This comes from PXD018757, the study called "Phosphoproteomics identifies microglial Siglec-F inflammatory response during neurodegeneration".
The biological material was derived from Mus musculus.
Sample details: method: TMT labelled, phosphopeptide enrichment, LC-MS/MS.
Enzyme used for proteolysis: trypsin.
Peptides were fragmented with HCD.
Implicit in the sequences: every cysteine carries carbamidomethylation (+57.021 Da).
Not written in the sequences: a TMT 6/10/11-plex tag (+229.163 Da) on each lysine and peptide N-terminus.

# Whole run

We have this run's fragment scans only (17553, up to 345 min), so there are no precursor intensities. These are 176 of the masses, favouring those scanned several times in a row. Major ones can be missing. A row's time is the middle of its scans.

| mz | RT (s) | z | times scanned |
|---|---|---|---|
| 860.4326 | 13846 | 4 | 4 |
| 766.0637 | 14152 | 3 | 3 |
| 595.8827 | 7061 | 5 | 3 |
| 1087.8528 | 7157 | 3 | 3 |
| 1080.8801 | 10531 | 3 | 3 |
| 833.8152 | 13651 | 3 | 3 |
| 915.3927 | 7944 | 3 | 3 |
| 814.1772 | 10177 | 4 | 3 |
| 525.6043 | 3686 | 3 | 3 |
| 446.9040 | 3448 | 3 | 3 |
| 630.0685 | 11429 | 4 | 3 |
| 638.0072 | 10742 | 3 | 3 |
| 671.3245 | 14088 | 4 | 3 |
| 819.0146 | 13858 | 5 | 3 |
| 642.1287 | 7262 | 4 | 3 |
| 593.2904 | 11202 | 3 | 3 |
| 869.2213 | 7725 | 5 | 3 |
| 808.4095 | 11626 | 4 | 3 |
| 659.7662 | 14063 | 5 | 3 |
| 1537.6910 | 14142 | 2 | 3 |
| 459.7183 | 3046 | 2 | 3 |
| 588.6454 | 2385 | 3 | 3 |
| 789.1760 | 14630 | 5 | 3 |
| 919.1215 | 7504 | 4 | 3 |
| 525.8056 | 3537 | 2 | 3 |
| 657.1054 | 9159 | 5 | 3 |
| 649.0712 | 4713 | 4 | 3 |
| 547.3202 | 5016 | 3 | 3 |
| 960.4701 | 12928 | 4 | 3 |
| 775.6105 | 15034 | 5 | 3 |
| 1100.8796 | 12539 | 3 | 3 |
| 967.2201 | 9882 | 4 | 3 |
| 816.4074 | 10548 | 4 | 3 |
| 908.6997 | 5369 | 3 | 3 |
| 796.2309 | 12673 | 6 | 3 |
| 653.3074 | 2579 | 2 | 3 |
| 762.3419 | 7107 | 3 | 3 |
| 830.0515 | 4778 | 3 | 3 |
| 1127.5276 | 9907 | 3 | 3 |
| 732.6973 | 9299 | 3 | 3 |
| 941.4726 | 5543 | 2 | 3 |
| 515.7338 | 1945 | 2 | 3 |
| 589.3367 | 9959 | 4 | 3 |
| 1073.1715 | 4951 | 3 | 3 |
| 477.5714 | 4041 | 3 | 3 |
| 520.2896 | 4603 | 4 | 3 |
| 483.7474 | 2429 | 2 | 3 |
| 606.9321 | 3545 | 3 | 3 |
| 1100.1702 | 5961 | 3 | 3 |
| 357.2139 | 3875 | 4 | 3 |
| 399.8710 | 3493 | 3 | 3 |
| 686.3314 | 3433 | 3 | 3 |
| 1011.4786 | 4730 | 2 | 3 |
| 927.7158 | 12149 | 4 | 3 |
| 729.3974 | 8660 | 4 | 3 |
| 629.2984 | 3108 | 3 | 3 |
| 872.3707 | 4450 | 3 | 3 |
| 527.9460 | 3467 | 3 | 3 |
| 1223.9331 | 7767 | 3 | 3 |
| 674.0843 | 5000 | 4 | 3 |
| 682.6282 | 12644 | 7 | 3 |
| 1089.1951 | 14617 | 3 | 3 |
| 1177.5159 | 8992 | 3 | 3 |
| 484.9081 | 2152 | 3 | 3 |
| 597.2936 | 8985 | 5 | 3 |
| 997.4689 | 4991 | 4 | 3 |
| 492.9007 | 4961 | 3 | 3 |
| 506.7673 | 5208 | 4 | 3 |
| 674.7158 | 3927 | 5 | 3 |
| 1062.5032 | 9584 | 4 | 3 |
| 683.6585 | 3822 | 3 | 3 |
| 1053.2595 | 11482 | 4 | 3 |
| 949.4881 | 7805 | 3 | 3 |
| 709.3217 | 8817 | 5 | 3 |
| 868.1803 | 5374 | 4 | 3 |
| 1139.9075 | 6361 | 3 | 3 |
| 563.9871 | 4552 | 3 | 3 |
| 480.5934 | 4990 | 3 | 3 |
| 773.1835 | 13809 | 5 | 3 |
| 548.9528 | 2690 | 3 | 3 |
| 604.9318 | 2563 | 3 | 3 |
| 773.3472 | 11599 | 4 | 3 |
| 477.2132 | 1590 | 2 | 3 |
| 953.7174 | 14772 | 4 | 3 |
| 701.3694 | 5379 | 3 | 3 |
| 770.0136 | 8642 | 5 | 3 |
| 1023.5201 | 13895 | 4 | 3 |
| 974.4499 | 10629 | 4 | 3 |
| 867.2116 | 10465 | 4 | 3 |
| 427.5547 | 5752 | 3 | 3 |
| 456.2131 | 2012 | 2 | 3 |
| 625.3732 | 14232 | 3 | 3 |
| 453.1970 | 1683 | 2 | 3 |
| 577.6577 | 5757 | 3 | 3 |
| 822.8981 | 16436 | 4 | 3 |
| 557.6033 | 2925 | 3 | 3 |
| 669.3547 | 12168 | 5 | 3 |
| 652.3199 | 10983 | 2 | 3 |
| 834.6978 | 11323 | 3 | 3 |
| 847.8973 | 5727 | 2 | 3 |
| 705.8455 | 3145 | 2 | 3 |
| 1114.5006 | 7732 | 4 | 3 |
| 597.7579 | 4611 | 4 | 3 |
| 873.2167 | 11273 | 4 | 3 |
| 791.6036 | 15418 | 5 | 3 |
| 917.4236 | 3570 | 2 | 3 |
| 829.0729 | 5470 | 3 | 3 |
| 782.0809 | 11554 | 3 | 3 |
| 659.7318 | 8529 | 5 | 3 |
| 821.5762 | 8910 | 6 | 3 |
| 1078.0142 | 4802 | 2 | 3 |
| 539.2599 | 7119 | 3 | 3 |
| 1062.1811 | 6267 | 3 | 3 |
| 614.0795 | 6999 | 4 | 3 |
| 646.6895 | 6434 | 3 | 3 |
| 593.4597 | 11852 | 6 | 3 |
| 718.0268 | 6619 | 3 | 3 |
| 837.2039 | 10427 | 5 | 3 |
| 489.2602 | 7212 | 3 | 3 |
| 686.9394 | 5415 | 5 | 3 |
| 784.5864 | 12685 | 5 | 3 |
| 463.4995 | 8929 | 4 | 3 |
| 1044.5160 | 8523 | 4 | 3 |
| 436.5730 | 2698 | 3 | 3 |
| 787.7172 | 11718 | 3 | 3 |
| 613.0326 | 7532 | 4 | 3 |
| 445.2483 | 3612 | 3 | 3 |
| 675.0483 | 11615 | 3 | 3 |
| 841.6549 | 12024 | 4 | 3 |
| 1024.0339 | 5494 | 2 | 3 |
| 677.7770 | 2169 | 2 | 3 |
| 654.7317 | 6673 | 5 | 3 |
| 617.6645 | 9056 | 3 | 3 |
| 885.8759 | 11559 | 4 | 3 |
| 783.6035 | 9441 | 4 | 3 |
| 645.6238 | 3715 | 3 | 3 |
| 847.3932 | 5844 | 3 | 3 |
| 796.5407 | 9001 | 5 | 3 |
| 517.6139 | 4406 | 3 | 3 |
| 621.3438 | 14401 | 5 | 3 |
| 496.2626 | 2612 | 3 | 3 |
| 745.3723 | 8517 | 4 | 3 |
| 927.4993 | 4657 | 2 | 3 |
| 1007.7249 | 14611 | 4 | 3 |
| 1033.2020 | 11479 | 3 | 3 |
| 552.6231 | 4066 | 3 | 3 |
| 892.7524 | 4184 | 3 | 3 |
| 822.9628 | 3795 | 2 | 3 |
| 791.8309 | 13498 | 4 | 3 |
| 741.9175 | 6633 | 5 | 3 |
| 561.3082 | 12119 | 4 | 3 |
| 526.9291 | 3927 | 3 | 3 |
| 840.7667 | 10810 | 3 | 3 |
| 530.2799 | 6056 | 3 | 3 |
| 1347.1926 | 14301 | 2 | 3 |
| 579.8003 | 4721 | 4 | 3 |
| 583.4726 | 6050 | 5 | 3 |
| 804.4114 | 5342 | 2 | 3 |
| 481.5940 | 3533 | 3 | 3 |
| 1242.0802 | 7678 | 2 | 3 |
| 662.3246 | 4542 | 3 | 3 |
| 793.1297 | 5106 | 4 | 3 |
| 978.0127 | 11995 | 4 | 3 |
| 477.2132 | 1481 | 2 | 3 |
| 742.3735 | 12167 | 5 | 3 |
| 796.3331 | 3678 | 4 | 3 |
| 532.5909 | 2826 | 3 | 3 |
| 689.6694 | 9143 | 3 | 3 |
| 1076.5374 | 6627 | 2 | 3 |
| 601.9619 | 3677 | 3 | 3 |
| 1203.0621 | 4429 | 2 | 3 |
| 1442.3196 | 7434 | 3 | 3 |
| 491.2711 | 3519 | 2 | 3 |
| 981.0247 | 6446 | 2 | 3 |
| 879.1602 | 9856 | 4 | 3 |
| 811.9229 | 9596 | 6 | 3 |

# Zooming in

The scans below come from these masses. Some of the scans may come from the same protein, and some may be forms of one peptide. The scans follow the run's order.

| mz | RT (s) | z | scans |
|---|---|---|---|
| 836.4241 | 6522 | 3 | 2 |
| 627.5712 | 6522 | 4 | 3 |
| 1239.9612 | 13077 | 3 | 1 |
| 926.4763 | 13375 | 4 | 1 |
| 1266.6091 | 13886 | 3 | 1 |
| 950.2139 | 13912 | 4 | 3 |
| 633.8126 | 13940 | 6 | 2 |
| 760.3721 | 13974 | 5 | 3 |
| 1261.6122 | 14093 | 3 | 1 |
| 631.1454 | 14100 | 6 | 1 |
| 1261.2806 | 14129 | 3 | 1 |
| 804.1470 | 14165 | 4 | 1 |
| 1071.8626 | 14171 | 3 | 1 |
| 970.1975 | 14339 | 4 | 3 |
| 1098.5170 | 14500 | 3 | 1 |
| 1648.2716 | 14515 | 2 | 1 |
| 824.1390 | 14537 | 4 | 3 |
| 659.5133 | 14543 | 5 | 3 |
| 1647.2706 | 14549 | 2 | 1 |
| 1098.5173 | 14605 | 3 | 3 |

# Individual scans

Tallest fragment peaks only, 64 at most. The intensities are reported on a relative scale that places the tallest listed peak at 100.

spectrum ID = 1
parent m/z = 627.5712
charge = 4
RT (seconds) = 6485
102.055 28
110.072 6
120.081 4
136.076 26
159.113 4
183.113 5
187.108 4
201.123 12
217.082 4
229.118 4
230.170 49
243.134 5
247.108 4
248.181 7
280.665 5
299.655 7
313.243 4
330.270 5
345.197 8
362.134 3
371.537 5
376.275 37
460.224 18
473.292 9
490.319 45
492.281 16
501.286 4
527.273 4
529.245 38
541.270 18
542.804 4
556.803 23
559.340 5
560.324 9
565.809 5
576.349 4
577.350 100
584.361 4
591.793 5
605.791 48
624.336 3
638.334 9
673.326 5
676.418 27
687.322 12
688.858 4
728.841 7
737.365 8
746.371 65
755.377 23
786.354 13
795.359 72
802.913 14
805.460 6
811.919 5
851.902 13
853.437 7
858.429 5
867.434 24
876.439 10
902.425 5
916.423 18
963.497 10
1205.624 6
Potential peptides:
1. DDS(+79.97)PKEYTDLEVSNK | firm, 99%
Ion assignments: 102.055 -> immonium E, 136.076 -> immonium Y, 159.113 -> internal VS-CO, 187.108 -> internal VS, 201.123 -> internal DL-CO, 217.082 -> internal TD, 229.118 -> internal DL, 230.170 -> cleaved tag, 243.134 -> internal LE, 280.665 -> y3-NH3^2+, 345.197 -> b1, 376.275 -> y1, 460.224 -> b2, 473.292 -> y2-NH3, 490.319 -> y2, 492.281 -> b5-H3PO4^2+, 529.245 -> b3-H3PO4, 541.270 -> b5^2+, 556.803 -> b6-H3PO4^2+, 559.340 -> y3-H2O, 560.324 -> y3-NH3, 577.350 -> y3, 584.361 -> internal PKE, 605.791 -> b6^2+, 638.334 -> b7-H3PO4^2+, 676.418 -> y4, 687.322 -> b7^2+, 688.858 -> b8-H3PO4^2+, 728.841 -> b8-H2O^2+, 746.371 -> b9-H3PO4^2+, 786.354 -> b9-H2O^2+, 795.359 -> b9^2+, 802.913 -> b10-H3PO4^2+, 805.460 -> y5, 851.902 -> b10^2+, 867.434 -> b11-H3PO4^2+, 916.423 -> b11^2+, 963.497 -> internal PKEYTD

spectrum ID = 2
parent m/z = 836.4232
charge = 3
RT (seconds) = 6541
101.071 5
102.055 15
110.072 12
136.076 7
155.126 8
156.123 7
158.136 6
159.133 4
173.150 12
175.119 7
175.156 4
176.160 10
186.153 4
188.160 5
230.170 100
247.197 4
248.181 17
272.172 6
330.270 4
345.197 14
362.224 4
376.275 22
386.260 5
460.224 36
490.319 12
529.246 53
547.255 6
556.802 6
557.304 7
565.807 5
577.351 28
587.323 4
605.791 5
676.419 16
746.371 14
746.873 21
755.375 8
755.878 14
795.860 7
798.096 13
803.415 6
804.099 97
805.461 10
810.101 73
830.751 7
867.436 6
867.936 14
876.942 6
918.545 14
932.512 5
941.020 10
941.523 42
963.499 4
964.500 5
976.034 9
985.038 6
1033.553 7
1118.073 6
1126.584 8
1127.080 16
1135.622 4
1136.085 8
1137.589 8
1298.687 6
The same neutral mass as scan 1, in a different charge state. Shared peaks include that scan's b1, b2, b6^2+, y1, y2, y3, y4 and y5.
Potential peptides:
1. DDS(+79.97)PKEYTDLEVSNK | firm, 98%
Ion assignments: 102.055 -> immonium E, 136.076 -> immonium Y, 230.170 -> cleaved tag, 345.197 -> b1, 376.275 -> y1, 460.224 -> b2, 490.319 -> y2, 529.246 -> b3-H3PO4, 556.802 -> b6-H3PO4^2+, 557.304 -> b6-H3PO4^2+ isotope, 577.351 -> y3, 605.791 -> b6^2+, 676.419 -> y4, 746.371 -> b9-H3PO4^2+, 746.873 -> b9-H3PO4^2+ isotope, 805.461 -> y5, 830.751 -> parent-NH3^3+, 867.436 -> b11-H3PO4^2+, 918.545 -> y6, 932.512 -> y12-NH3^2+, 941.020 -> y12^2+, 963.499 -> internal PKEYTD, 964.500 -> internal PKEYTD isotope

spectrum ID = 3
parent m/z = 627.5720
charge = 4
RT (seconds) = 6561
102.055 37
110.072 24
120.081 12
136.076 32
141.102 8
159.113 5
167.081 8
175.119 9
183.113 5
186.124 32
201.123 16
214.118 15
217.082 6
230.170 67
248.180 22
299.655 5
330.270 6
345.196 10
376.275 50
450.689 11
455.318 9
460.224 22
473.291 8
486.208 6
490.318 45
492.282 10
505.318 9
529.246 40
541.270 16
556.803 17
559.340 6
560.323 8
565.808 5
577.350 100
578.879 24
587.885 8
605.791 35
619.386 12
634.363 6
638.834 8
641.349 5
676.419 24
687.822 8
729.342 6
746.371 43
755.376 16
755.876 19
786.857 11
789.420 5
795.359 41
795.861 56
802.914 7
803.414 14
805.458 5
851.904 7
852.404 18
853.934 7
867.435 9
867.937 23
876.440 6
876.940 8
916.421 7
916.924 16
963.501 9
Same precursor as scan 1. Recurring here: that scan's b9^2+, b10^2+, b11^2+, y1, y2, y3, y4 and y5.
Potential peptides:
1. DDS(+79.97)PKEYTDLEVSNK | firm, 99%
Ion assignments: 102.055 -> immonium E, 136.076 -> immonium Y, 217.082 -> internal TD, 230.170 -> cleaved tag, 345.196 -> b1, 376.275 -> y1, 455.318 -> internal PK, 460.224 -> b2, 473.291 -> y2-NH3, 490.318 -> y2, 492.282 -> b5-H3PO4^2+, 529.246 -> b3-H3PO4, 541.270 -> b5^2+, 556.803 -> b6-H3PO4^2+, 559.340 -> y3-H2O, 560.323 -> y3-NH3, 577.350 -> y3, 605.791 -> b6^2+, 676.419 -> y4, 746.371 -> b9-H3PO4^2+, 795.359 -> b9^2+, 795.861 -> b9^2+ isotope, 802.914 -> b10-H3PO4^2+, 803.414 -> b10-H3PO4^2+ isotope, 805.458 -> y5, 851.904 -> b10^2+, 867.435 -> b11-H3PO4^2+, 916.421 -> b11^2+, 963.501 -> internal PKEYTD

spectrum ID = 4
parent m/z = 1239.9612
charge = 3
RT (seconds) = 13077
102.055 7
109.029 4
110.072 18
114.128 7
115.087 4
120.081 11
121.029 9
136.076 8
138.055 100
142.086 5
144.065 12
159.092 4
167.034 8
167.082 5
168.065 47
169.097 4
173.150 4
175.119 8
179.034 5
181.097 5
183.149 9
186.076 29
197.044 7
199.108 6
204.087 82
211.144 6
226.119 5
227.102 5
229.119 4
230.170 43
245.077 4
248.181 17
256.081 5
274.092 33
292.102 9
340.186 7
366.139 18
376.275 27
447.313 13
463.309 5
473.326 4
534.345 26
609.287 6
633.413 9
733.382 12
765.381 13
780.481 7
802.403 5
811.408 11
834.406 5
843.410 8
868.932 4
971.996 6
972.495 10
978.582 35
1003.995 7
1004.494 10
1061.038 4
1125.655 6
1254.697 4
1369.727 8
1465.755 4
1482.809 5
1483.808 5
Potential peptides:
1. M(+15.99)KESETFSDSS(+79.97)PIEIIDEFPTFVSAK | fair, 70%
2. M(+15.99)KESETFSDS(+79.97)SPIEIIDEFPTFVSAK | speculative, 15%
These differ only in where the modification sits.
Ion assignments, taking the likeliest candidate: 102.055 -> immonium E, 120.081 -> immonium F, 230.170 -> cleaved tag, 340.186 -> internal PIE, 376.275 -> y1, 447.313 -> y2, 534.345 -> y3, 633.413 -> y4, 765.381 -> b9^2+, 780.481 -> y5, 843.410 -> b11-H3PO4^2+, 978.582 -> y7, 1125.655 -> y8, 1254.697 -> y9, 1369.727 -> y10, 1465.755 -> b9-CH4SO, 1482.809 -> y11, 1483.808 -> y11 isotope

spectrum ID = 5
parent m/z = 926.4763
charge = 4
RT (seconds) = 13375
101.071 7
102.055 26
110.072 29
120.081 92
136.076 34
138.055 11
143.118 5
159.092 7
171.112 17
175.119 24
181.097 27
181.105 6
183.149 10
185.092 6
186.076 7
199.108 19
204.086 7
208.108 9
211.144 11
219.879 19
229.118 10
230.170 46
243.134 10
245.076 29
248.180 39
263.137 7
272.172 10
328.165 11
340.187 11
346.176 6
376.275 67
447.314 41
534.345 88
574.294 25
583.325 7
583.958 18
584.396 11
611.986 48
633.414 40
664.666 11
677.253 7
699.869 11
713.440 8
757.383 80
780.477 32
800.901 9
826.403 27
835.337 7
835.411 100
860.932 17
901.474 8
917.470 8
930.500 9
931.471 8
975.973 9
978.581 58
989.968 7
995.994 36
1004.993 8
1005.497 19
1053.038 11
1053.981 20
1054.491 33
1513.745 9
Potential peptides:
1. MKESETFSDSS(+79.97)PIEIIDEFPTFVSAK isolated at M+1 | good, 85%
Ion assignments: 102.055 -> immonium E, 120.081 -> immonium F, 171.112 -> internal PT-CO, 181.097 -> internal PT-H2O, 183.149 -> internal PI-CO, 199.108 -> internal PT, 211.144 -> internal PI, 229.118 -> internal ID, 230.170 -> cleaved tag, 243.134 -> internal IE, 245.076 -> internal DE, 328.165 -> internal FPT-H2O, 340.187 -> internal PIE, 346.176 -> internal FPT, 376.275 -> y1, 447.314 -> y2, 534.345 -> y3, 633.414 -> y4, 699.869 -> b8^2+, 757.383 -> b9^2+, 780.477 -> y5, 800.901 -> b10^2+, 835.411 -> b11-H3PO4^2+, 978.581 -> y7, 1004.993 -> b14-H3PO4^2+, 1005.497 -> b14-H3PO4^2+ isotope, 1053.981 -> b14^2+, 1054.491 -> b14^2+ isotope, 1513.745 -> b9

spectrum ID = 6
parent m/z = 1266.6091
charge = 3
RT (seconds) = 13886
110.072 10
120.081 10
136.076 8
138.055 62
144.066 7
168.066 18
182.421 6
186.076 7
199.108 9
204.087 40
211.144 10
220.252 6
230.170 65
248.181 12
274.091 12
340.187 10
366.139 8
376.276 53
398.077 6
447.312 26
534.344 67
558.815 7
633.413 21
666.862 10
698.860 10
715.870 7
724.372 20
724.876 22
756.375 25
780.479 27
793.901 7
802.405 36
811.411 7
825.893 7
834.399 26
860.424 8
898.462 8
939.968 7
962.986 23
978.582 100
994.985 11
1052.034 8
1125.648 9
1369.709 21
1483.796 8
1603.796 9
Potential peptides:
1. M(+15.99)KES(+79.97)ETFSDSS(+79.97)PIEIIDEFPTFVSAK | speculative, 30%
2. M(+15.99)KESETFS(+79.97)DSS(+79.97)PIEIIDEFPTFVSAK | speculative, 20%
3. M(+15.99)KESET(+79.97)FSDSS(+79.97)PIEIIDEFPTFVSAK | speculative, 20%
4. M(+15.99)KES(+79.97)ETFSDS(+79.97)SPIEIIDEFPTFVSAK | speculative, 5%
These differ only in where the modification sits.
Ion assignments, taking the likeliest candidate: 120.081 -> immonium F, 199.108 -> internal PT, 211.144 -> internal PI, 230.170 -> cleaved tag, 340.187 -> internal PIE, 376.276 -> y1, 447.312 -> y2, 534.344 -> y3, 633.413 -> y4, 698.860 -> b8-H3PO4^2+, 756.375 -> b9-H3PO4^2+, 780.479 -> y5, 978.582 -> y7, 1125.648 -> y8, 1369.709 -> y10

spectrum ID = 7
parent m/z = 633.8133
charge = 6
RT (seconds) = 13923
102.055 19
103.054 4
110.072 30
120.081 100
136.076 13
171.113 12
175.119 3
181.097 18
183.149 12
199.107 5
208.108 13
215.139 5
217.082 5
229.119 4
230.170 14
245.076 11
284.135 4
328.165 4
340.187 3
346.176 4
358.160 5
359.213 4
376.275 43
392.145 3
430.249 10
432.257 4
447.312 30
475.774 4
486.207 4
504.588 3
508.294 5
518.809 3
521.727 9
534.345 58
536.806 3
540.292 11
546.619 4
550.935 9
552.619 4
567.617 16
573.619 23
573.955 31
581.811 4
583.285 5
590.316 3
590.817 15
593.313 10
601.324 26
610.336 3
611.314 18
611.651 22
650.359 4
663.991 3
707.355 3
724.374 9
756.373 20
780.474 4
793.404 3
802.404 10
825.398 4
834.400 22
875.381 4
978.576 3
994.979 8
Potential peptides:
1. M(+15.99)KESETFS(+79.97)DSS(+79.97)PIEIIDEFPTFVSAK | tentative, 45%
2. M(+15.99)KESET(+79.97)FSDSS(+79.97)PIEIIDEFPTFVSAK | speculative, 15%
3. M(+15.99)KESETFSDS(+79.97)S(+79.97)PIEIIDEFPTFVSAK | speculative, 10%
4. M(+15.99)KESETFS(+79.97)DS(+79.97)SPIEIIDEFPTFVSAK | speculative, 10%
These differ only in where the modification sits.
Ion assignments, taking the likeliest candidate: 102.055 -> immonium E, 120.081 -> immonium F, 230.170 -> cleaved tag, 328.165 -> internal FPT-H2O, 340.187 -> internal PIE, 346.176 -> internal FPT, 358.160 -> internal IDE, 376.275 -> y1, 392.145 -> internal DEF, 432.257 -> b3^2+, 447.312 -> y2, 475.774 -> b4^2+, 534.345 -> y3, 540.292 -> b5^2+, 581.811 -> b6-H2O^2+, 590.817 -> b6^2+, 756.373 -> b9-H3PO4^2+, 780.474 -> y5, 978.576 -> y7

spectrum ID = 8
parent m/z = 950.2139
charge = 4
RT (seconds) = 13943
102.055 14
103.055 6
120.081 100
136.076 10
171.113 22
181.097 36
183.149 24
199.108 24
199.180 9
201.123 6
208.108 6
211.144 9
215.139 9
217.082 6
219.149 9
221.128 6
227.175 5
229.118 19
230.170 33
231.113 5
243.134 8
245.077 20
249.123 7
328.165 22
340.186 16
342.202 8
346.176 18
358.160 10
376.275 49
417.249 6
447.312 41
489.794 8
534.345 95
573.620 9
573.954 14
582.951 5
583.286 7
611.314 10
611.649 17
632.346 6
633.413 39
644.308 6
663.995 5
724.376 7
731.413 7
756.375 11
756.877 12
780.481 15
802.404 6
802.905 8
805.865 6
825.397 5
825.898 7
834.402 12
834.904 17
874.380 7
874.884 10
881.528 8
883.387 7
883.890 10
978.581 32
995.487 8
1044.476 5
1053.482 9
Potential peptides:
1. M(+15.99)KES(+79.97)ETFSDSS(+79.97)PIEIIDEFPTFVSAK | speculative, 25%
2. M(+15.99)KESETFS(+79.97)DSS(+79.97)PIEIIDEFPTFVSAK | speculative, 20%
3. M(+15.99)KESET(+79.97)FSDSS(+79.97)PIEIIDEFPTFVSAK | speculative, 20%
4. M(+15.99)KES(+79.97)ETFSDS(+79.97)SPIEIIDEFPTFVSAK | speculative, 5%
These differ only in where the modification sits.
Ion assignments, taking the likeliest candidate: 102.055 -> immonium E, 120.081 -> immonium F, 171.113 -> internal PT-CO, 181.097 -> internal PT-H2O, 183.149 -> internal PI-CO, 199.108 -> internal PT, 199.180 -> internal II-CO, 201.123 -> internal ID-CO, 211.144 -> internal PI, 215.139 -> internal IE-CO, 217.082 -> internal DE-CO, 221.128 -> internal TF-CO, 227.175 -> internal II, 229.118 -> internal ID, 230.170 -> cleaved tag, 231.113 -> internal TF-H2O, 243.134 -> internal IE, 245.077 -> internal DE, 249.123 -> internal TF, 328.165 -> internal FPT-H2O, 340.186 -> internal PIE, 342.202 -> internal IID, 346.176 -> internal FPT, 358.160 -> internal IDE, 376.275 -> y1, 447.312 -> y2, 489.794 -> y7^2+, 534.345 -> y3, 633.413 -> y4, 756.375 -> b9-H3PO4^2+, 756.877 -> b9-H3PO4^2+ isotope, 780.481 -> y5, 881.528 -> y6, 883.387 -> b11-H3PO4^2+, 883.890 -> b11-H3PO4^2+ isotope, 978.581 -> y7

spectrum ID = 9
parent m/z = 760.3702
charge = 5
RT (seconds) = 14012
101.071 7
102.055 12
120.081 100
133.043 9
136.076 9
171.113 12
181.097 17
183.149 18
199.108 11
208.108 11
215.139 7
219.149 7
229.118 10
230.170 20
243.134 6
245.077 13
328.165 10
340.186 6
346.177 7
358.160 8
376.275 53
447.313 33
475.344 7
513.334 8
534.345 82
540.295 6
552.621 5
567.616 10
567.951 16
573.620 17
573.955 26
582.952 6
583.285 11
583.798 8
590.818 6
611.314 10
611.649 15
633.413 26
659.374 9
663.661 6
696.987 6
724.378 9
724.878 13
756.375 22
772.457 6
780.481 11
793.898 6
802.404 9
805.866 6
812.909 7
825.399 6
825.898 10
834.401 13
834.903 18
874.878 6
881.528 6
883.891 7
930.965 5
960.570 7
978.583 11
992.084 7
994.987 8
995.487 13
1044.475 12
Potential peptides:
1. M(+15.99)KESETFS(+79.97)DSS(+79.97)PIEIIDEFPTFVSAK | tentative, 60%
2. M(+15.99)KESETFS(+79.97)DS(+79.97)SPIEIIDEFPTFVSAK | speculative, 15%
3. M(+15.99)KESETFSDS(+79.97)S(+79.97)PIEIIDEFPTFVSAK | speculative, 10%
These differ only in where the modification sits.
Ion assignments, taking the likeliest candidate: 102.055 -> immonium E, 120.081 -> immonium F, 171.113 -> internal PT-CO, 181.097 -> internal PT-H2O, 199.108 -> internal PT, 215.139 -> internal IE-CO, 229.118 -> internal ID, 230.170 -> cleaved tag, 243.134 -> internal IE, 245.077 -> internal DE, 328.165 -> internal FPT-H2O, 340.186 -> internal PIE, 346.177 -> internal FPT, 358.160 -> internal IDE, 376.275 -> y1, 447.313 -> y2, 534.345 -> y3, 540.295 -> b5^2+, 590.818 -> b6^2+, 633.413 -> y4, 756.375 -> b9-H3PO4^2+, 780.481 -> y5, 881.528 -> y6, 960.570 -> y7-H2O, 978.583 -> y7

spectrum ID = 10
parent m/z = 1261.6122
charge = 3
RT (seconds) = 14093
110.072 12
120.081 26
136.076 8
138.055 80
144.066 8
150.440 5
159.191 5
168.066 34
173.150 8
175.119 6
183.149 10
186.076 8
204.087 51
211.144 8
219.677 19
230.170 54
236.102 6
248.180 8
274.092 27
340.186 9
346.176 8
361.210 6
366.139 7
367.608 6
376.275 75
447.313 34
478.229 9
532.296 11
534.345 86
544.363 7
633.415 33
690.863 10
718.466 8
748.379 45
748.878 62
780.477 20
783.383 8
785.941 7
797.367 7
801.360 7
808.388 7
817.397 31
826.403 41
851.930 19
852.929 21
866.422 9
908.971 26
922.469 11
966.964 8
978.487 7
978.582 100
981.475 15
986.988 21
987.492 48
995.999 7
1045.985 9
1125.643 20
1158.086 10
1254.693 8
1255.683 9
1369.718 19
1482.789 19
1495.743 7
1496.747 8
Potential peptides:
1. MKESET(+79.97)FSDSS(+79.97)PIEIIDEFPTFVSAK isolated at M+1 | tentative, 40%
2. MKESETFS(+79.97)DSS(+79.97)PIEIIDEFPTFVSAK isolated at M+1 | speculative, 30%
3. MKES(+79.97)ETFSDSS(+79.97)PIEIIDEFPTFVSAK isolated at M+1 | speculative, 10%
4. MKESET(+79.97)FSDS(+79.97)SPIEIIDEFPTFVSAK isolated at M+1 | speculative, 5%
These differ only in where the modification sits.
Ion assignments, taking the likeliest candidate: 120.081 -> immonium F, 183.149 -> internal PI-CO, 211.144 -> internal PI, 230.170 -> cleaved tag, 340.186 -> internal PIE, 346.176 -> internal FPT, 361.210 -> b1, 376.275 -> y1, 447.313 -> y2, 532.296 -> b5^2+, 534.345 -> y3, 633.415 -> y4, 690.863 -> b8-H3PO4^2+, 718.466 -> b2, 748.379 -> b9-H3PO4^2+, 748.878 -> b9-H3PO4^2+ isotope, 780.477 -> y5, 797.367 -> b9^2+, 978.582 -> y7, 1125.643 -> y8, 1254.693 -> y9, 1369.718 -> y10, 1495.743 -> b9-H3PO4, 1496.747 -> b9-H3PO4 isotope

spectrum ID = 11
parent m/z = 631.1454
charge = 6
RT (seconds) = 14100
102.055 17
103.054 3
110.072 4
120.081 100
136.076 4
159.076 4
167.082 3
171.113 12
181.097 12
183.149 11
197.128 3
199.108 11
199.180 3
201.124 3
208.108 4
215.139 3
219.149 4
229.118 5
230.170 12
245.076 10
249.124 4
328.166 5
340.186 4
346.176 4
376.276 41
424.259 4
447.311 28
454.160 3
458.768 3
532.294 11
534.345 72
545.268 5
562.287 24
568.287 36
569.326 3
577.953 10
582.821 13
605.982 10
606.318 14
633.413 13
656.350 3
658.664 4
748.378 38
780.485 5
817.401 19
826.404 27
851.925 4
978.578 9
Potential peptides:
1. MKESETFS(+79.97)DSS(+79.97)PIEIIDEFPTFVSAK | tentative, 60%
2. MKESETFSDS(+79.97)S(+79.97)PIEIIDEFPTFVSAK | speculative, 15%
3. MKESETFS(+79.97)DS(+79.97)SPIEIIDEFPTFVSAK | speculative, 10%
These differ only in where the modification sits.
Ion assignments, taking the likeliest candidate: 102.055 -> immonium E, 120.081 -> immonium F, 159.076 -> internal SA, 171.113 -> internal PT-CO, 181.097 -> internal PT-H2O, 199.108 -> internal PT, 201.124 -> internal ID-CO, 229.118 -> internal ID, 230.170 -> cleaved tag, 245.076 -> internal DE, 249.124 -> internal TF, 328.166 -> internal FPT-H2O, 340.186 -> internal PIE, 346.176 -> internal FPT, 376.276 -> y1, 424.259 -> b3^2+, 447.311 -> y2, 458.768 -> b4-H2O^2+, 532.294 -> b5^2+, 534.345 -> y3, 582.821 -> b6^2+, 633.413 -> y4, 656.350 -> b7^2+, 748.378 -> b9-H3PO4^2+, 780.485 -> y5, 978.578 -> y7

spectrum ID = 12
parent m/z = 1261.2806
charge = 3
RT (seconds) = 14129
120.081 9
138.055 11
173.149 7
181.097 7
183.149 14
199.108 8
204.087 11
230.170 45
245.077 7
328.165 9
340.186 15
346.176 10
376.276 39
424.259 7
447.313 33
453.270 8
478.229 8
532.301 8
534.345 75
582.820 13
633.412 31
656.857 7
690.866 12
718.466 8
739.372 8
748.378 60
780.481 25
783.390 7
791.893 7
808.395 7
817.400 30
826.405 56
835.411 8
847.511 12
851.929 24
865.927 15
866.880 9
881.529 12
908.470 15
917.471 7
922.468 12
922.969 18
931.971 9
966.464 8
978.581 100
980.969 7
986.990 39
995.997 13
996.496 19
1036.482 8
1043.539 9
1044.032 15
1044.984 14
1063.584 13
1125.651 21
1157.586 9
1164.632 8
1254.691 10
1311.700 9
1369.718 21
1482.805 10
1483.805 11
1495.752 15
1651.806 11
Potential peptides:
1. MKESETFS(+79.97)DSS(+79.97)PIEIIDEFPTFVSAK | good, 95%
Ion assignments: 120.081 -> immonium F, 181.097 -> internal PT-H2O, 199.108 -> internal PT, 230.170 -> cleaved tag, 245.077 -> internal DE, 328.165 -> internal FPT-H2O, 340.186 -> internal PIE, 346.176 -> internal FPT, 376.276 -> y1, 424.259 -> b3^2+, 447.313 -> y2, 453.270 -> internal PIEI, 532.301 -> b5^2+, 534.345 -> y3, 582.820 -> b6^2+, 633.412 -> y4, 690.866 -> b8-H3PO4^2+, 718.466 -> b2, 748.378 -> b9-H3PO4^2+, 780.481 -> y5, 791.893 -> b10-H3PO4^2+, 847.511 -> b3, 881.529 -> y6, 978.581 -> y7, 1044.984 -> b14-H3PO4^2+, 1063.584 -> b5, 1125.651 -> y8, 1164.632 -> b6, 1254.691 -> y9, 1311.700 -> b7, 1369.718 -> y10, 1482.805 -> y11, 1483.805 -> y11 isotope, 1495.752 -> b9-H3PO4

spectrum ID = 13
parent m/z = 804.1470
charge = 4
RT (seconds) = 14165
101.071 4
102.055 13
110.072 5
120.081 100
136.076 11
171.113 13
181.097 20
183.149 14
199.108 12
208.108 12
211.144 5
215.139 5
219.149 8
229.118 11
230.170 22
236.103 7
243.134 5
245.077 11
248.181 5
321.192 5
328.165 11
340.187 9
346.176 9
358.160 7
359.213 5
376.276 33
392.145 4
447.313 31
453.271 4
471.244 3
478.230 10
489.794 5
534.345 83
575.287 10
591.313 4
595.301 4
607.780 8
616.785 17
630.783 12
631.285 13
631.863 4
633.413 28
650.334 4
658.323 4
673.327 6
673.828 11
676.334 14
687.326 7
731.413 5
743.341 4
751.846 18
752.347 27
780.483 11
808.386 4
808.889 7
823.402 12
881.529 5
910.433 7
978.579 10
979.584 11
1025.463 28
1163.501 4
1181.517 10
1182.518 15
Compared with scan 12, the neutral mass is about 568.26 Da lighter. Shared peaks include that scan's y1, y2, y3, y4, y5, y6 and y7.
Potential peptides:
1. ESETFSDSS(+79.97)PIEIIDEFPTFVSAK | fair, 80%
2. ESETFSDS(+79.97)SPIEIIDEFPTFVSAK | speculative, 20%
These differ only in where the modification sits.
Ion assignments, taking the likeliest candidate: 102.055 -> immonium E, 120.081 -> immonium F, 171.113 -> internal PT-CO, 181.097 -> internal PT-H2O, 183.149 -> internal PI-CO, 199.108 -> internal PT, 211.144 -> internal PI, 215.139 -> internal IE-CO, 229.118 -> internal ID, 230.170 -> cleaved tag, 243.134 -> internal IE, 245.077 -> internal DE, 328.165 -> internal FPT-H2O, 340.187 -> internal PIE, 346.176 -> internal FPT, 358.160 -> internal IDE, 359.213 -> b1, 376.276 -> y1, 392.145 -> internal DEF, 447.313 -> y2, 453.271 -> internal PIEI, 471.244 -> internal EIID, 489.794 -> y7^2+, 534.345 -> y3, 575.287 -> b3, 633.413 -> y4, 658.323 -> b4-H2O, 676.334 -> b4, 780.483 -> y5, 823.402 -> b5, 881.529 -> y6, 910.433 -> b6, 978.579 -> y7, 979.584 -> y7 isotope, 1025.463 -> b7, 1181.517 -> b9-H3PO4

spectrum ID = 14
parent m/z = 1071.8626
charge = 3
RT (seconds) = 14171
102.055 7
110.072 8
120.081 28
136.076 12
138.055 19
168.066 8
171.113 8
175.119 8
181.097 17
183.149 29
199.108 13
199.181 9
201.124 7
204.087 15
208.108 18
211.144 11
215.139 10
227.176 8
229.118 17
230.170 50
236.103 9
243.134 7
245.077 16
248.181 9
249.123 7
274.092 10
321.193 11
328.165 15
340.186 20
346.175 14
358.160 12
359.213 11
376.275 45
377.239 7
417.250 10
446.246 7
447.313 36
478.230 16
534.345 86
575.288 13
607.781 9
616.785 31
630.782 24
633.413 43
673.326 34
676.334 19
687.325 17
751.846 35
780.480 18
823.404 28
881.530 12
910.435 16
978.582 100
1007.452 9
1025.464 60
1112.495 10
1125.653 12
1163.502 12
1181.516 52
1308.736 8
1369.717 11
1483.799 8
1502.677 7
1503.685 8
Relative to scan 12, this peptide measures about 568.25 Da lighter. The peaks in common include scan 12's y2, y3, y4, y5, y6, y7, y8 and y10.
Potential peptides:
1. ESETFSDSS(+79.97)PIEIIDEFPTFVSAK | firm, 98%
Ion assignments: 102.055 -> immonium E, 120.081 -> immonium F, 171.113 -> internal PT-CO, 181.097 -> internal PT-H2O, 183.149 -> internal PI-CO, 199.108 -> internal PT, 199.181 -> internal II-CO, 201.124 -> internal ID-CO, 211.144 -> internal PI, 215.139 -> internal IE-CO, 227.176 -> internal II, 229.118 -> internal ID, 230.170 -> cleaved tag, 243.134 -> internal IE, 245.077 -> internal DE, 249.123 -> internal TF, 328.165 -> internal FPT-H2O, 340.186 -> internal PIE, 346.175 -> internal FPT, 358.160 -> internal IDE, 359.213 -> b1, 376.275 -> y1, 446.246 -> b2, 447.313 -> y2, 534.345 -> y3, 575.288 -> b3, 633.413 -> y4, 676.334 -> b4, 780.480 -> y5, 823.404 -> b5, 881.530 -> y6, 910.435 -> b6, 978.582 -> y7, 1007.452 -> b7-H2O, 1025.464 -> b7, 1112.495 -> b8, 1125.653 -> y8, 1181.516 -> b9-H3PO4, 1369.717 -> y10

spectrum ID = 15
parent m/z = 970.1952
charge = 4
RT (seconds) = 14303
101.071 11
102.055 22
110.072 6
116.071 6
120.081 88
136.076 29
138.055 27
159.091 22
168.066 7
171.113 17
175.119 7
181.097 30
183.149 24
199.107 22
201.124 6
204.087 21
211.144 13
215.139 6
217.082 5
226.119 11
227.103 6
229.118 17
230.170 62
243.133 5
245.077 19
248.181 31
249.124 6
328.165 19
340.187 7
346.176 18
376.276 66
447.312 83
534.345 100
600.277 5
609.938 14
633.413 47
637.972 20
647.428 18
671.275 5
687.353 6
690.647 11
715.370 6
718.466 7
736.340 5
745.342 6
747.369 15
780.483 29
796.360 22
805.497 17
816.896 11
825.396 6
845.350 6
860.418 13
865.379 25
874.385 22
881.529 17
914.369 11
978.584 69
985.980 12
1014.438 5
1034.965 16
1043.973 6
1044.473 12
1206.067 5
Potential peptides:
1. M(+15.99)KES(+79.97)ET(+79.97)FSDSS(+79.97)PIEIIDEFPTFVSAK | speculative, 25%
2. M(+15.99)KES(+79.97)ETFS(+79.97)DSS(+79.97)PIEIIDEFPTFVSAK | speculative, 25%
3. M(+15.99)KESET(+79.97)FS(+79.97)DSS(+79.97)PIEIIDEFPTFVSAK | speculative, 15%
4. M(+15.99)KES(+79.97)ET(+79.97)FSDS(+79.97)SPIEIIDEFPTFVSAK | speculative, 5%
These differ only in where the modification sits.
Ion assignments, taking the likeliest candidate: 102.055 -> immonium E, 120.081 -> immonium F, 171.113 -> internal PT-CO, 181.097 -> internal PT-H2O, 183.149 -> internal PI-CO, 199.107 -> internal PT, 201.124 -> internal ID-CO, 211.144 -> internal PI, 215.139 -> internal IE-CO, 217.082 -> internal DE-CO, 229.118 -> internal ID, 230.170 -> cleaved tag, 243.133 -> internal IE, 245.077 -> internal DE, 249.124 -> internal TF, 328.165 -> internal FPT-H2O, 340.187 -> internal PIE, 346.176 -> internal FPT, 376.276 -> y1, 447.312 -> y2, 534.345 -> y3, 633.413 -> y4, 780.483 -> y5, 796.360 -> b9-H3PO4^2+, 845.350 -> b9^2+, 881.529 -> y6, 978.584 -> y7

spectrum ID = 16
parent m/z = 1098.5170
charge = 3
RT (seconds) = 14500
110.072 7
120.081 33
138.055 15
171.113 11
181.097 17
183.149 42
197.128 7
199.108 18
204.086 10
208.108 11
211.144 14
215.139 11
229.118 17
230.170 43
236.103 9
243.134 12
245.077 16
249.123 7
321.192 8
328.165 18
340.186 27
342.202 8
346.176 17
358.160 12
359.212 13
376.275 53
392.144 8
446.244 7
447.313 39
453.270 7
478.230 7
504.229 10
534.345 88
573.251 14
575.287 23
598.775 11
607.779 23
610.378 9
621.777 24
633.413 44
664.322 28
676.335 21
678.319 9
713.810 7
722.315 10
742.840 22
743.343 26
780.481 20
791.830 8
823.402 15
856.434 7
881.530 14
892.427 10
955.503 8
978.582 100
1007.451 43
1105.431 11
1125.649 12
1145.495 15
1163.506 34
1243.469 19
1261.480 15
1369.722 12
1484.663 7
Relative to scan 14, the neutral mass is about 79.96 Da heavier. The peaks in common include scan 14's y2, y3, y4, y5, y6, y7, y8 and y10. Moved by the same mass: that scan's b7 to 1105.431.
Potential peptides:
1. ESETFS(+79.97)DSS(+79.97)PIEIIDEFPTFVSAK | good, 85%
2. ESETFS(+79.97)DS(+79.97)SPIEIIDEFPTFVSAK | speculative, 15%
These differ only in where the modification sits.
Ion assignments, taking the likeliest candidate: 120.081 -> immonium F, 171.113 -> internal PT-CO, 181.097 -> internal PT-H2O, 183.149 -> internal PI-CO, 199.108 -> internal PT, 211.144 -> internal PI, 215.139 -> internal IE-CO, 229.118 -> internal ID, 230.170 -> cleaved tag, 243.134 -> internal IE, 245.077 -> internal DE, 249.123 -> internal TF, 328.165 -> internal FPT-H2O, 340.186 -> internal PIE, 342.202 -> internal IID, 346.176 -> internal FPT, 358.160 -> internal IDE, 359.212 -> b1, 376.275 -> y1, 392.144 -> internal DEF, 446.244 -> b2, 447.313 -> y2, 453.270 -> internal PIEI, 534.345 -> y3, 575.287 -> b3, 633.413 -> y4, 676.335 -> b4, 780.481 -> y5, 823.402 -> b5, 881.530 -> y6, 892.427 -> b6-H3PO4, 978.582 -> y7, 1007.451 -> b7-H3PO4, 1105.431 -> b7, 1125.649 -> y8, 1261.480 -> b9-H3PO4, 1369.722 -> y10

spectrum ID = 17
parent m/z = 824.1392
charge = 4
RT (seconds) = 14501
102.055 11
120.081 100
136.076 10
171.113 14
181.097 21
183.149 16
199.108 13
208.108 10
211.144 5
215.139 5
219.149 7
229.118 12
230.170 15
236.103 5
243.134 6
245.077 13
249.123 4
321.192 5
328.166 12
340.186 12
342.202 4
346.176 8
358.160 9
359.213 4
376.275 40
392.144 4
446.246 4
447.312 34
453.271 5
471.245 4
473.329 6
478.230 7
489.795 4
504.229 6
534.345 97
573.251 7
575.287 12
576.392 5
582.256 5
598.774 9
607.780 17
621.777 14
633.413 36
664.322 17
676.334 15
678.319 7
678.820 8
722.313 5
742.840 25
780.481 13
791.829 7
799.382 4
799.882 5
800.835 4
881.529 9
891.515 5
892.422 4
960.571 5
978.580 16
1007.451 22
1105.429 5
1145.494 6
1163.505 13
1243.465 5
Same neutral mass as scan 16, in a different charge state and at about the same time. Shared peaks include scan 16's b7, y1, y2, y3, y4, y5, y6 and y7.
Potential peptides:
1. ESETFS(+79.97)DSS(+79.97)PIEIIDEFPTFVSAK | fair, 80%
2. ESETFS(+79.97)DS(+79.97)SPIEIIDEFPTFVSAK | speculative, 10%
These differ only in where the modification sits.
Ion assignments, taking the likeliest candidate: 102.055 -> immonium E, 120.081 -> immonium F, 171.113 -> internal PT-CO, 181.097 -> internal PT-H2O, 183.149 -> internal PI-CO, 199.108 -> internal PT, 211.144 -> internal PI, 215.139 -> internal IE-CO, 229.118 -> internal ID, 230.170 -> cleaved tag, 243.134 -> internal IE, 245.077 -> internal DE, 249.123 -> internal TF, 328.166 -> internal FPT-H2O, 340.186 -> internal PIE, 342.202 -> internal IID, 346.176 -> internal FPT, 358.160 -> internal IDE, 359.213 -> b1, 376.275 -> y1, 392.144 -> internal DEF, 446.246 -> b2, 447.312 -> y2, 453.271 -> internal PIEI, 471.245 -> internal EIID, 489.795 -> y7^2+, 534.345 -> y3, 575.287 -> b3, 633.413 -> y4, 676.334 -> b4, 780.481 -> y5, 881.529 -> y6, 892.422 -> b6-H3PO4, 960.571 -> y7-H2O, 978.580 -> y7, 1007.451 -> b7-H3PO4, 1105.429 -> b7

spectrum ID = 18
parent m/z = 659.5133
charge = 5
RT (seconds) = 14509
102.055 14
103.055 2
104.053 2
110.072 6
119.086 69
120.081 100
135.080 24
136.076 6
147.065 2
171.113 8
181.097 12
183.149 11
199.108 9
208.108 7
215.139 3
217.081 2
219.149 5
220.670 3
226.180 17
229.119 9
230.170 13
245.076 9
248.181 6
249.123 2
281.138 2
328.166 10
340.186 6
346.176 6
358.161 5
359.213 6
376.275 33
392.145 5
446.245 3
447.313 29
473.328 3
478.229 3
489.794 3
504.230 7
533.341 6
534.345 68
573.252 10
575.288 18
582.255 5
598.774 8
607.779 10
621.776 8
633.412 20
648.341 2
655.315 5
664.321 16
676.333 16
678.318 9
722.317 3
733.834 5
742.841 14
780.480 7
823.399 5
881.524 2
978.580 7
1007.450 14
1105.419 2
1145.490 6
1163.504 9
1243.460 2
The same neutral mass as scan 16, at another charge and at about the same time. Shared peaks include scan 16's b7, y1, y2, y3, y4, y5, y6 and y7.
Potential peptides:
1. ESETFS(+79.97)DSS(+79.97)PIEIIDEFPTFVSAK | good, 85%
2. ESETFS(+79.97)DS(+79.97)SPIEIIDEFPTFVSAK | speculative, 10%
These differ only in where the modification sits.
Ion assignments, taking the likeliest candidate: 102.055 -> immonium E, 120.081 -> immonium F, 171.113 -> internal PT-CO, 181.097 -> internal PT-H2O, 199.108 -> internal PT, 217.081 -> internal SE, 229.119 -> internal ID, 230.170 -> cleaved tag, 245.076 -> internal DE, 249.123 -> internal TF, 328.166 -> internal FPT-H2O, 340.186 -> internal PIE, 346.176 -> internal FPT, 358.161 -> internal IDE, 359.213 -> b1, 376.275 -> y1, 392.145 -> internal DEF, 446.245 -> b2, 447.313 -> y2, 489.794 -> y7^2+, 534.345 -> y3, 575.288 -> b3, 633.412 -> y4, 648.341 -> a4, 676.333 -> b4, 780.480 -> y5, 823.399 -> b5, 881.524 -> y6, 978.580 -> y7, 1007.450 -> b7-H3PO4, 1105.419 -> b7

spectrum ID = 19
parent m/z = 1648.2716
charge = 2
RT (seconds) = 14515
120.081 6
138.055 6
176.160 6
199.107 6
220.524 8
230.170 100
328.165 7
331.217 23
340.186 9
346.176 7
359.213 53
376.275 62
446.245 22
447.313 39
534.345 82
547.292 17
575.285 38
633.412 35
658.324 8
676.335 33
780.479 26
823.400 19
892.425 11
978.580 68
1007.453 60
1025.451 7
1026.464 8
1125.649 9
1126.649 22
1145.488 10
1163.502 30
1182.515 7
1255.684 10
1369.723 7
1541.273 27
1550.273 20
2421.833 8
Potential peptides:
1. ESETFSDS(+79.97)S(+79.97)PIEIIDEFPTFVSAK isolated at M+2 | fair, 75%
2. ESETFS(+79.97)DSS(+79.97)PIEIIDEFPTFVSAK isolated at M+2 | speculative, 15%
3. ESETFS(+79.97)DS(+79.97)SPIEIIDEFPTFVSAK isolated at M+2 | speculative, 5%
These differ only in where the modification sits.
Ion assignments, taking the likeliest candidate: 120.081 -> immonium F, 199.107 -> internal PT, 230.170 -> cleaved tag, 328.165 -> internal FPT-H2O, 331.217 -> a1, 340.186 -> internal PIE, 346.176 -> internal FPT, 359.213 -> b1, 376.275 -> y1, 446.245 -> b2, 447.313 -> y2, 534.345 -> y3, 547.292 -> a3, 575.285 -> b3, 633.412 -> y4, 658.324 -> b4-H2O, 676.335 -> b4, 780.479 -> y5, 823.400 -> b5, 892.425 -> b6-H2O, 978.580 -> y7, 1007.453 -> b7-H2O, 1025.451 -> b7, 1026.464 -> b7 isotope, 1125.649 -> y8, 1126.649 -> y8 isotope, 1369.723 -> y10

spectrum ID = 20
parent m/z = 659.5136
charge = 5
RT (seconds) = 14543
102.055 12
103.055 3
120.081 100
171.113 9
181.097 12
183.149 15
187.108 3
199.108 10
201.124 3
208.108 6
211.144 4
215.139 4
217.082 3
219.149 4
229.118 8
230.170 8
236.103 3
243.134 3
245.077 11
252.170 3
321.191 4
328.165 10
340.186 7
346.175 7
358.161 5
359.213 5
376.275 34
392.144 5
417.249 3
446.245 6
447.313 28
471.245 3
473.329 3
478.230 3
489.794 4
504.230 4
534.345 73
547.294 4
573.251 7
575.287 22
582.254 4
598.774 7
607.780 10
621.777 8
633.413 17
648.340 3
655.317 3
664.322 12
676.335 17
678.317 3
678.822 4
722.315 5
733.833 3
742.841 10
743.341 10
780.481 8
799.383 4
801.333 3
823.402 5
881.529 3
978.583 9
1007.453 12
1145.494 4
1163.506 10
The same precursor as scan 18. Shared peaks include that scan's y1, y2, y3, y4, y5, y6, y7 and y7^2+.
Potential peptides:
1. ESETFS(+79.97)DSS(+79.97)PIEIIDEFPTFVSAK | fair, 80%
2. ESETFS(+79.97)DS(+79.97)SPIEIIDEFPTFVSAK | speculative, 10%
These differ only in where the modification sits.
Ion assignments, taking the likeliest candidate: 102.055 -> immonium E, 120.081 -> immonium F, 171.113 -> internal PT-CO, 181.097 -> internal PT-H2O, 183.149 -> internal PI-CO, 187.108 -> internal VS, 199.108 -> internal PT, 201.124 -> internal ID-CO, 211.144 -> internal PI, 215.139 -> internal IE-CO, 217.082 -> internal SE, 229.118 -> internal ID, 230.170 -> cleaved tag, 243.134 -> internal IE, 245.077 -> internal DE, 328.165 -> internal FPT-H2O, 340.186 -> internal PIE, 346.175 -> internal FPT, 358.161 -> internal IDE, 359.213 -> b1, 376.275 -> y1, 392.144 -> internal DEF, 446.245 -> b2, 447.313 -> y2, 471.245 -> internal EIID, 489.794 -> y7^2+, 534.345 -> y3, 547.294 -> a3, 575.287 -> b3, 633.413 -> y4, 648.340 -> a4, 676.335 -> b4, 780.481 -> y5, 823.402 -> b5, 881.529 -> y6, 978.583 -> y7, 1007.453 -> b7-H3PO4

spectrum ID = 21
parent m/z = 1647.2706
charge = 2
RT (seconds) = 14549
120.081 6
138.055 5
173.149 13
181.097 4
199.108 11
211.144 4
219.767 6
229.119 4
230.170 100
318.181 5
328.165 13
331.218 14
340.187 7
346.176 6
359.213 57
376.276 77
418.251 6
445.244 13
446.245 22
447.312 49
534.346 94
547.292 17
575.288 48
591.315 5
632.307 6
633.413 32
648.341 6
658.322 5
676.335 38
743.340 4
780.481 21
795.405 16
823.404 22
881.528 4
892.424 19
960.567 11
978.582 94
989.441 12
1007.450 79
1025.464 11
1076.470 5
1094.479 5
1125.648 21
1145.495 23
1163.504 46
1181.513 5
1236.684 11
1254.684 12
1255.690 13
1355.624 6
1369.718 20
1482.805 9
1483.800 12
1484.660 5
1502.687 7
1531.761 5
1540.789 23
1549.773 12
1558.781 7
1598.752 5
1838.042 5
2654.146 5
Same neutral mass as scan 16, at another charge. A modification may sit on another residue here, which would move the fragments between the two sites. The peaks in common include that scan's y2, y3, y4, y5, y6, y7, y8 and y10.
Potential peptides:
1. ESETFSDS(+79.97)S(+79.97)PIEIIDEFPTFVSAK | good, 95%
Ion assignments: 120.081 -> immonium F, 181.097 -> internal PT-H2O, 199.108 -> internal PT, 211.144 -> internal PI, 229.119 -> internal ID, 230.170 -> cleaved tag, 328.165 -> internal FPT-H2O, 331.218 -> a1, 340.187 -> internal PIE, 346.176 -> internal FPT, 359.213 -> b1, 376.276 -> y1, 418.251 -> a2, 445.244 -> internal PTFV, 446.245 -> b2, 447.312 -> y2, 534.346 -> y3, 547.292 -> a3, 575.288 -> b3, 633.413 -> y4, 648.341 -> a4, 658.322 -> b4-H2O, 676.335 -> b4, 780.481 -> y5, 795.405 -> a5, 823.404 -> b5, 881.528 -> y6, 892.424 -> b6-H2O, 960.567 -> y7-H2O, 978.582 -> y7, 1007.450 -> b7-H2O, 1025.464 -> b7, 1094.479 -> b8-H3PO4, 1125.648 -> y8, 1236.684 -> y9-H2O, 1254.684 -> y9, 1255.690 -> y9 isotope, 1369.718 -> y10, 1482.805 -> y11, 1483.800 -> y11 isotope

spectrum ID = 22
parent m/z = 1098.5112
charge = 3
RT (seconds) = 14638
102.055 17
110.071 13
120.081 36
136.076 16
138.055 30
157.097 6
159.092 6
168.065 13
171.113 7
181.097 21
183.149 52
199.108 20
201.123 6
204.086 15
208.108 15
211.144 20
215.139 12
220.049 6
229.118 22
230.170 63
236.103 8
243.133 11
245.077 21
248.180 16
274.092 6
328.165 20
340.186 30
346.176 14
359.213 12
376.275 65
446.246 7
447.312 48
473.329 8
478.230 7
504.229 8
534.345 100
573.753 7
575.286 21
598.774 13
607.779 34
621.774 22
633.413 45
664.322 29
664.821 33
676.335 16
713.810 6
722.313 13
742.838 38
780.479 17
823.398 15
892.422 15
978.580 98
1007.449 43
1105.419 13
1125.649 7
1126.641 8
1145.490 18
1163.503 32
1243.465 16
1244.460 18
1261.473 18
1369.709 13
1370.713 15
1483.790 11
Same neutral mass as scan 21, at another charge. A modification may sit on another residue here, which would move the fragments between the two sites. Recurring here: that scan's y1, y2, y3, y4, y5, y7, y8 and y10.
Potential peptides:
1. ESETFS(+79.97)DSS(+79.97)PIEIIDEFPTFVSAK | good, 85%
2. ESETFS(+79.97)DS(+79.97)SPIEIIDEFPTFVSAK | speculative, 10%
These differ only in where the modification sits.
Ion assignments, taking the likeliest candidate: 102.055 -> immonium E, 120.081 -> immonium F, 171.113 -> internal PT-CO, 181.097 -> internal PT-H2O, 183.149 -> internal PI-CO, 199.108 -> internal PT, 201.123 -> internal ID-CO, 211.144 -> internal PI, 215.139 -> internal IE-CO, 229.118 -> internal ID, 230.170 -> cleaved tag, 243.133 -> internal IE, 245.077 -> internal DE, 328.165 -> internal FPT-H2O, 340.186 -> internal PIE, 346.176 -> internal FPT, 359.213 -> b1, 376.275 -> y1, 446.246 -> b2, 447.312 -> y2, 534.345 -> y3, 575.286 -> b3, 633.413 -> y4, 676.335 -> b4, 780.479 -> y5, 823.398 -> b5, 892.422 -> b6-H3PO4, 978.580 -> y7, 1007.449 -> b7-H3PO4, 1105.419 -> b7, 1125.649 -> y8, 1261.473 -> b9-H3PO4, 1369.709 -> y10, 1370.713 -> y10 isotope

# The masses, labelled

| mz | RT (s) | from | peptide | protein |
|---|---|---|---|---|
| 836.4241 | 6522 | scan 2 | DDS(+79.97)PKEYTDLEVSNK | Rtn4 |
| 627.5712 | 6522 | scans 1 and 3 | DDS(+79.97)PKEYTDLEVSNK | Rtn4 |
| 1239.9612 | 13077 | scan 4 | M(+15.99)KESETFSDSS(+79.97)PIEIIDEFPTFVSAK (site uncertain) | Rtn4 |
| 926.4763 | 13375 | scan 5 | MKESETFSDSS(+79.97)PIEIIDEFPTFVSAK isolated at M+1 | Rtn4 |
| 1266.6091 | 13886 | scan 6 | M(+15.99)KES(+79.97)ETFSDSS(+79.97)PIEIIDEFPTFVSAK (only a guess) | Rtn4, if the peptide is right |
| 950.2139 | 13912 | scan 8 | M(+15.99)KES(+79.97)ETFSDSS(+79.97)PIEIIDEFPTFVSAK (only a guess) | Rtn4, if the peptide is right |
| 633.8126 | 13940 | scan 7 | M(+15.99)KESETFS(+79.97)DSS(+79.97)PIEIIDEFPTFVSAK (site uncertain) | Rtn4 |
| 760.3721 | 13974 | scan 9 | M(+15.99)KESETFS(+79.97)DSS(+79.97)PIEIIDEFPTFVSAK (site uncertain) | Rtn4 |
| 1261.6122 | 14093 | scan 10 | MKESET(+79.97)FSDSS(+79.97)PIEIIDEFPTFVSAK isolated at M+1 (site uncertain) | Rtn4 |
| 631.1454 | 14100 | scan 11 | MKESETFS(+79.97)DSS(+79.97)PIEIIDEFPTFVSAK (site uncertain) | Rtn4 |
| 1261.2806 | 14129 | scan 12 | MKESETFS(+79.97)DSS(+79.97)PIEIIDEFPTFVSAK | Rtn4 |
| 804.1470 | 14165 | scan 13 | ESETFSDSS(+79.97)PIEIIDEFPTFVSAK (site uncertain) | Rtn4 |
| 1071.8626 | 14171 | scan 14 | ESETFSDSS(+79.97)PIEIIDEFPTFVSAK | Rtn4 |
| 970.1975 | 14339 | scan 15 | M(+15.99)KES(+79.97)ET(+79.97)FSDSS(+79.97)PIEIIDEFPTFVSAK (only a guess) | Rtn4, if the peptide is right |
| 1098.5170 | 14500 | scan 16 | ESETFS(+79.97)DSS(+79.97)PIEIIDEFPTFVSAK (site uncertain) | Rtn4 |
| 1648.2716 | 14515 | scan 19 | ESETFSDS(+79.97)S(+79.97)PIEIIDEFPTFVSAK isolated at M+2 (site uncertain) | Rtn4 |
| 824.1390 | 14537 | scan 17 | ESETFS(+79.97)DSS(+79.97)PIEIIDEFPTFVSAK (site uncertain) | Rtn4 |
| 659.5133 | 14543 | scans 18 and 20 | ESETFS(+79.97)DSS(+79.97)PIEIIDEFPTFVSAK (site uncertain) | Rtn4 |
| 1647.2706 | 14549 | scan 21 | ESETFSDS(+79.97)S(+79.97)PIEIIDEFPTFVSAK | Rtn4 |
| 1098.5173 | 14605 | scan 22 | ESETFS(+79.97)DSS(+79.97)PIEIIDEFPTFVSAK (site uncertain) | Rtn4 |

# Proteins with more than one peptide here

- Scans 1, 2, 3, 4, 5, 7, 9, 10, 11, 12, 13, 14, 16, 17, 18, 19, 20, 21 and 22: 3 peptides of Reticulon-4 (Rtn4, Q99P72). These scans cover residues 829-869 of its 1162 residues. Scans 6, 8 and 15 may belong here too.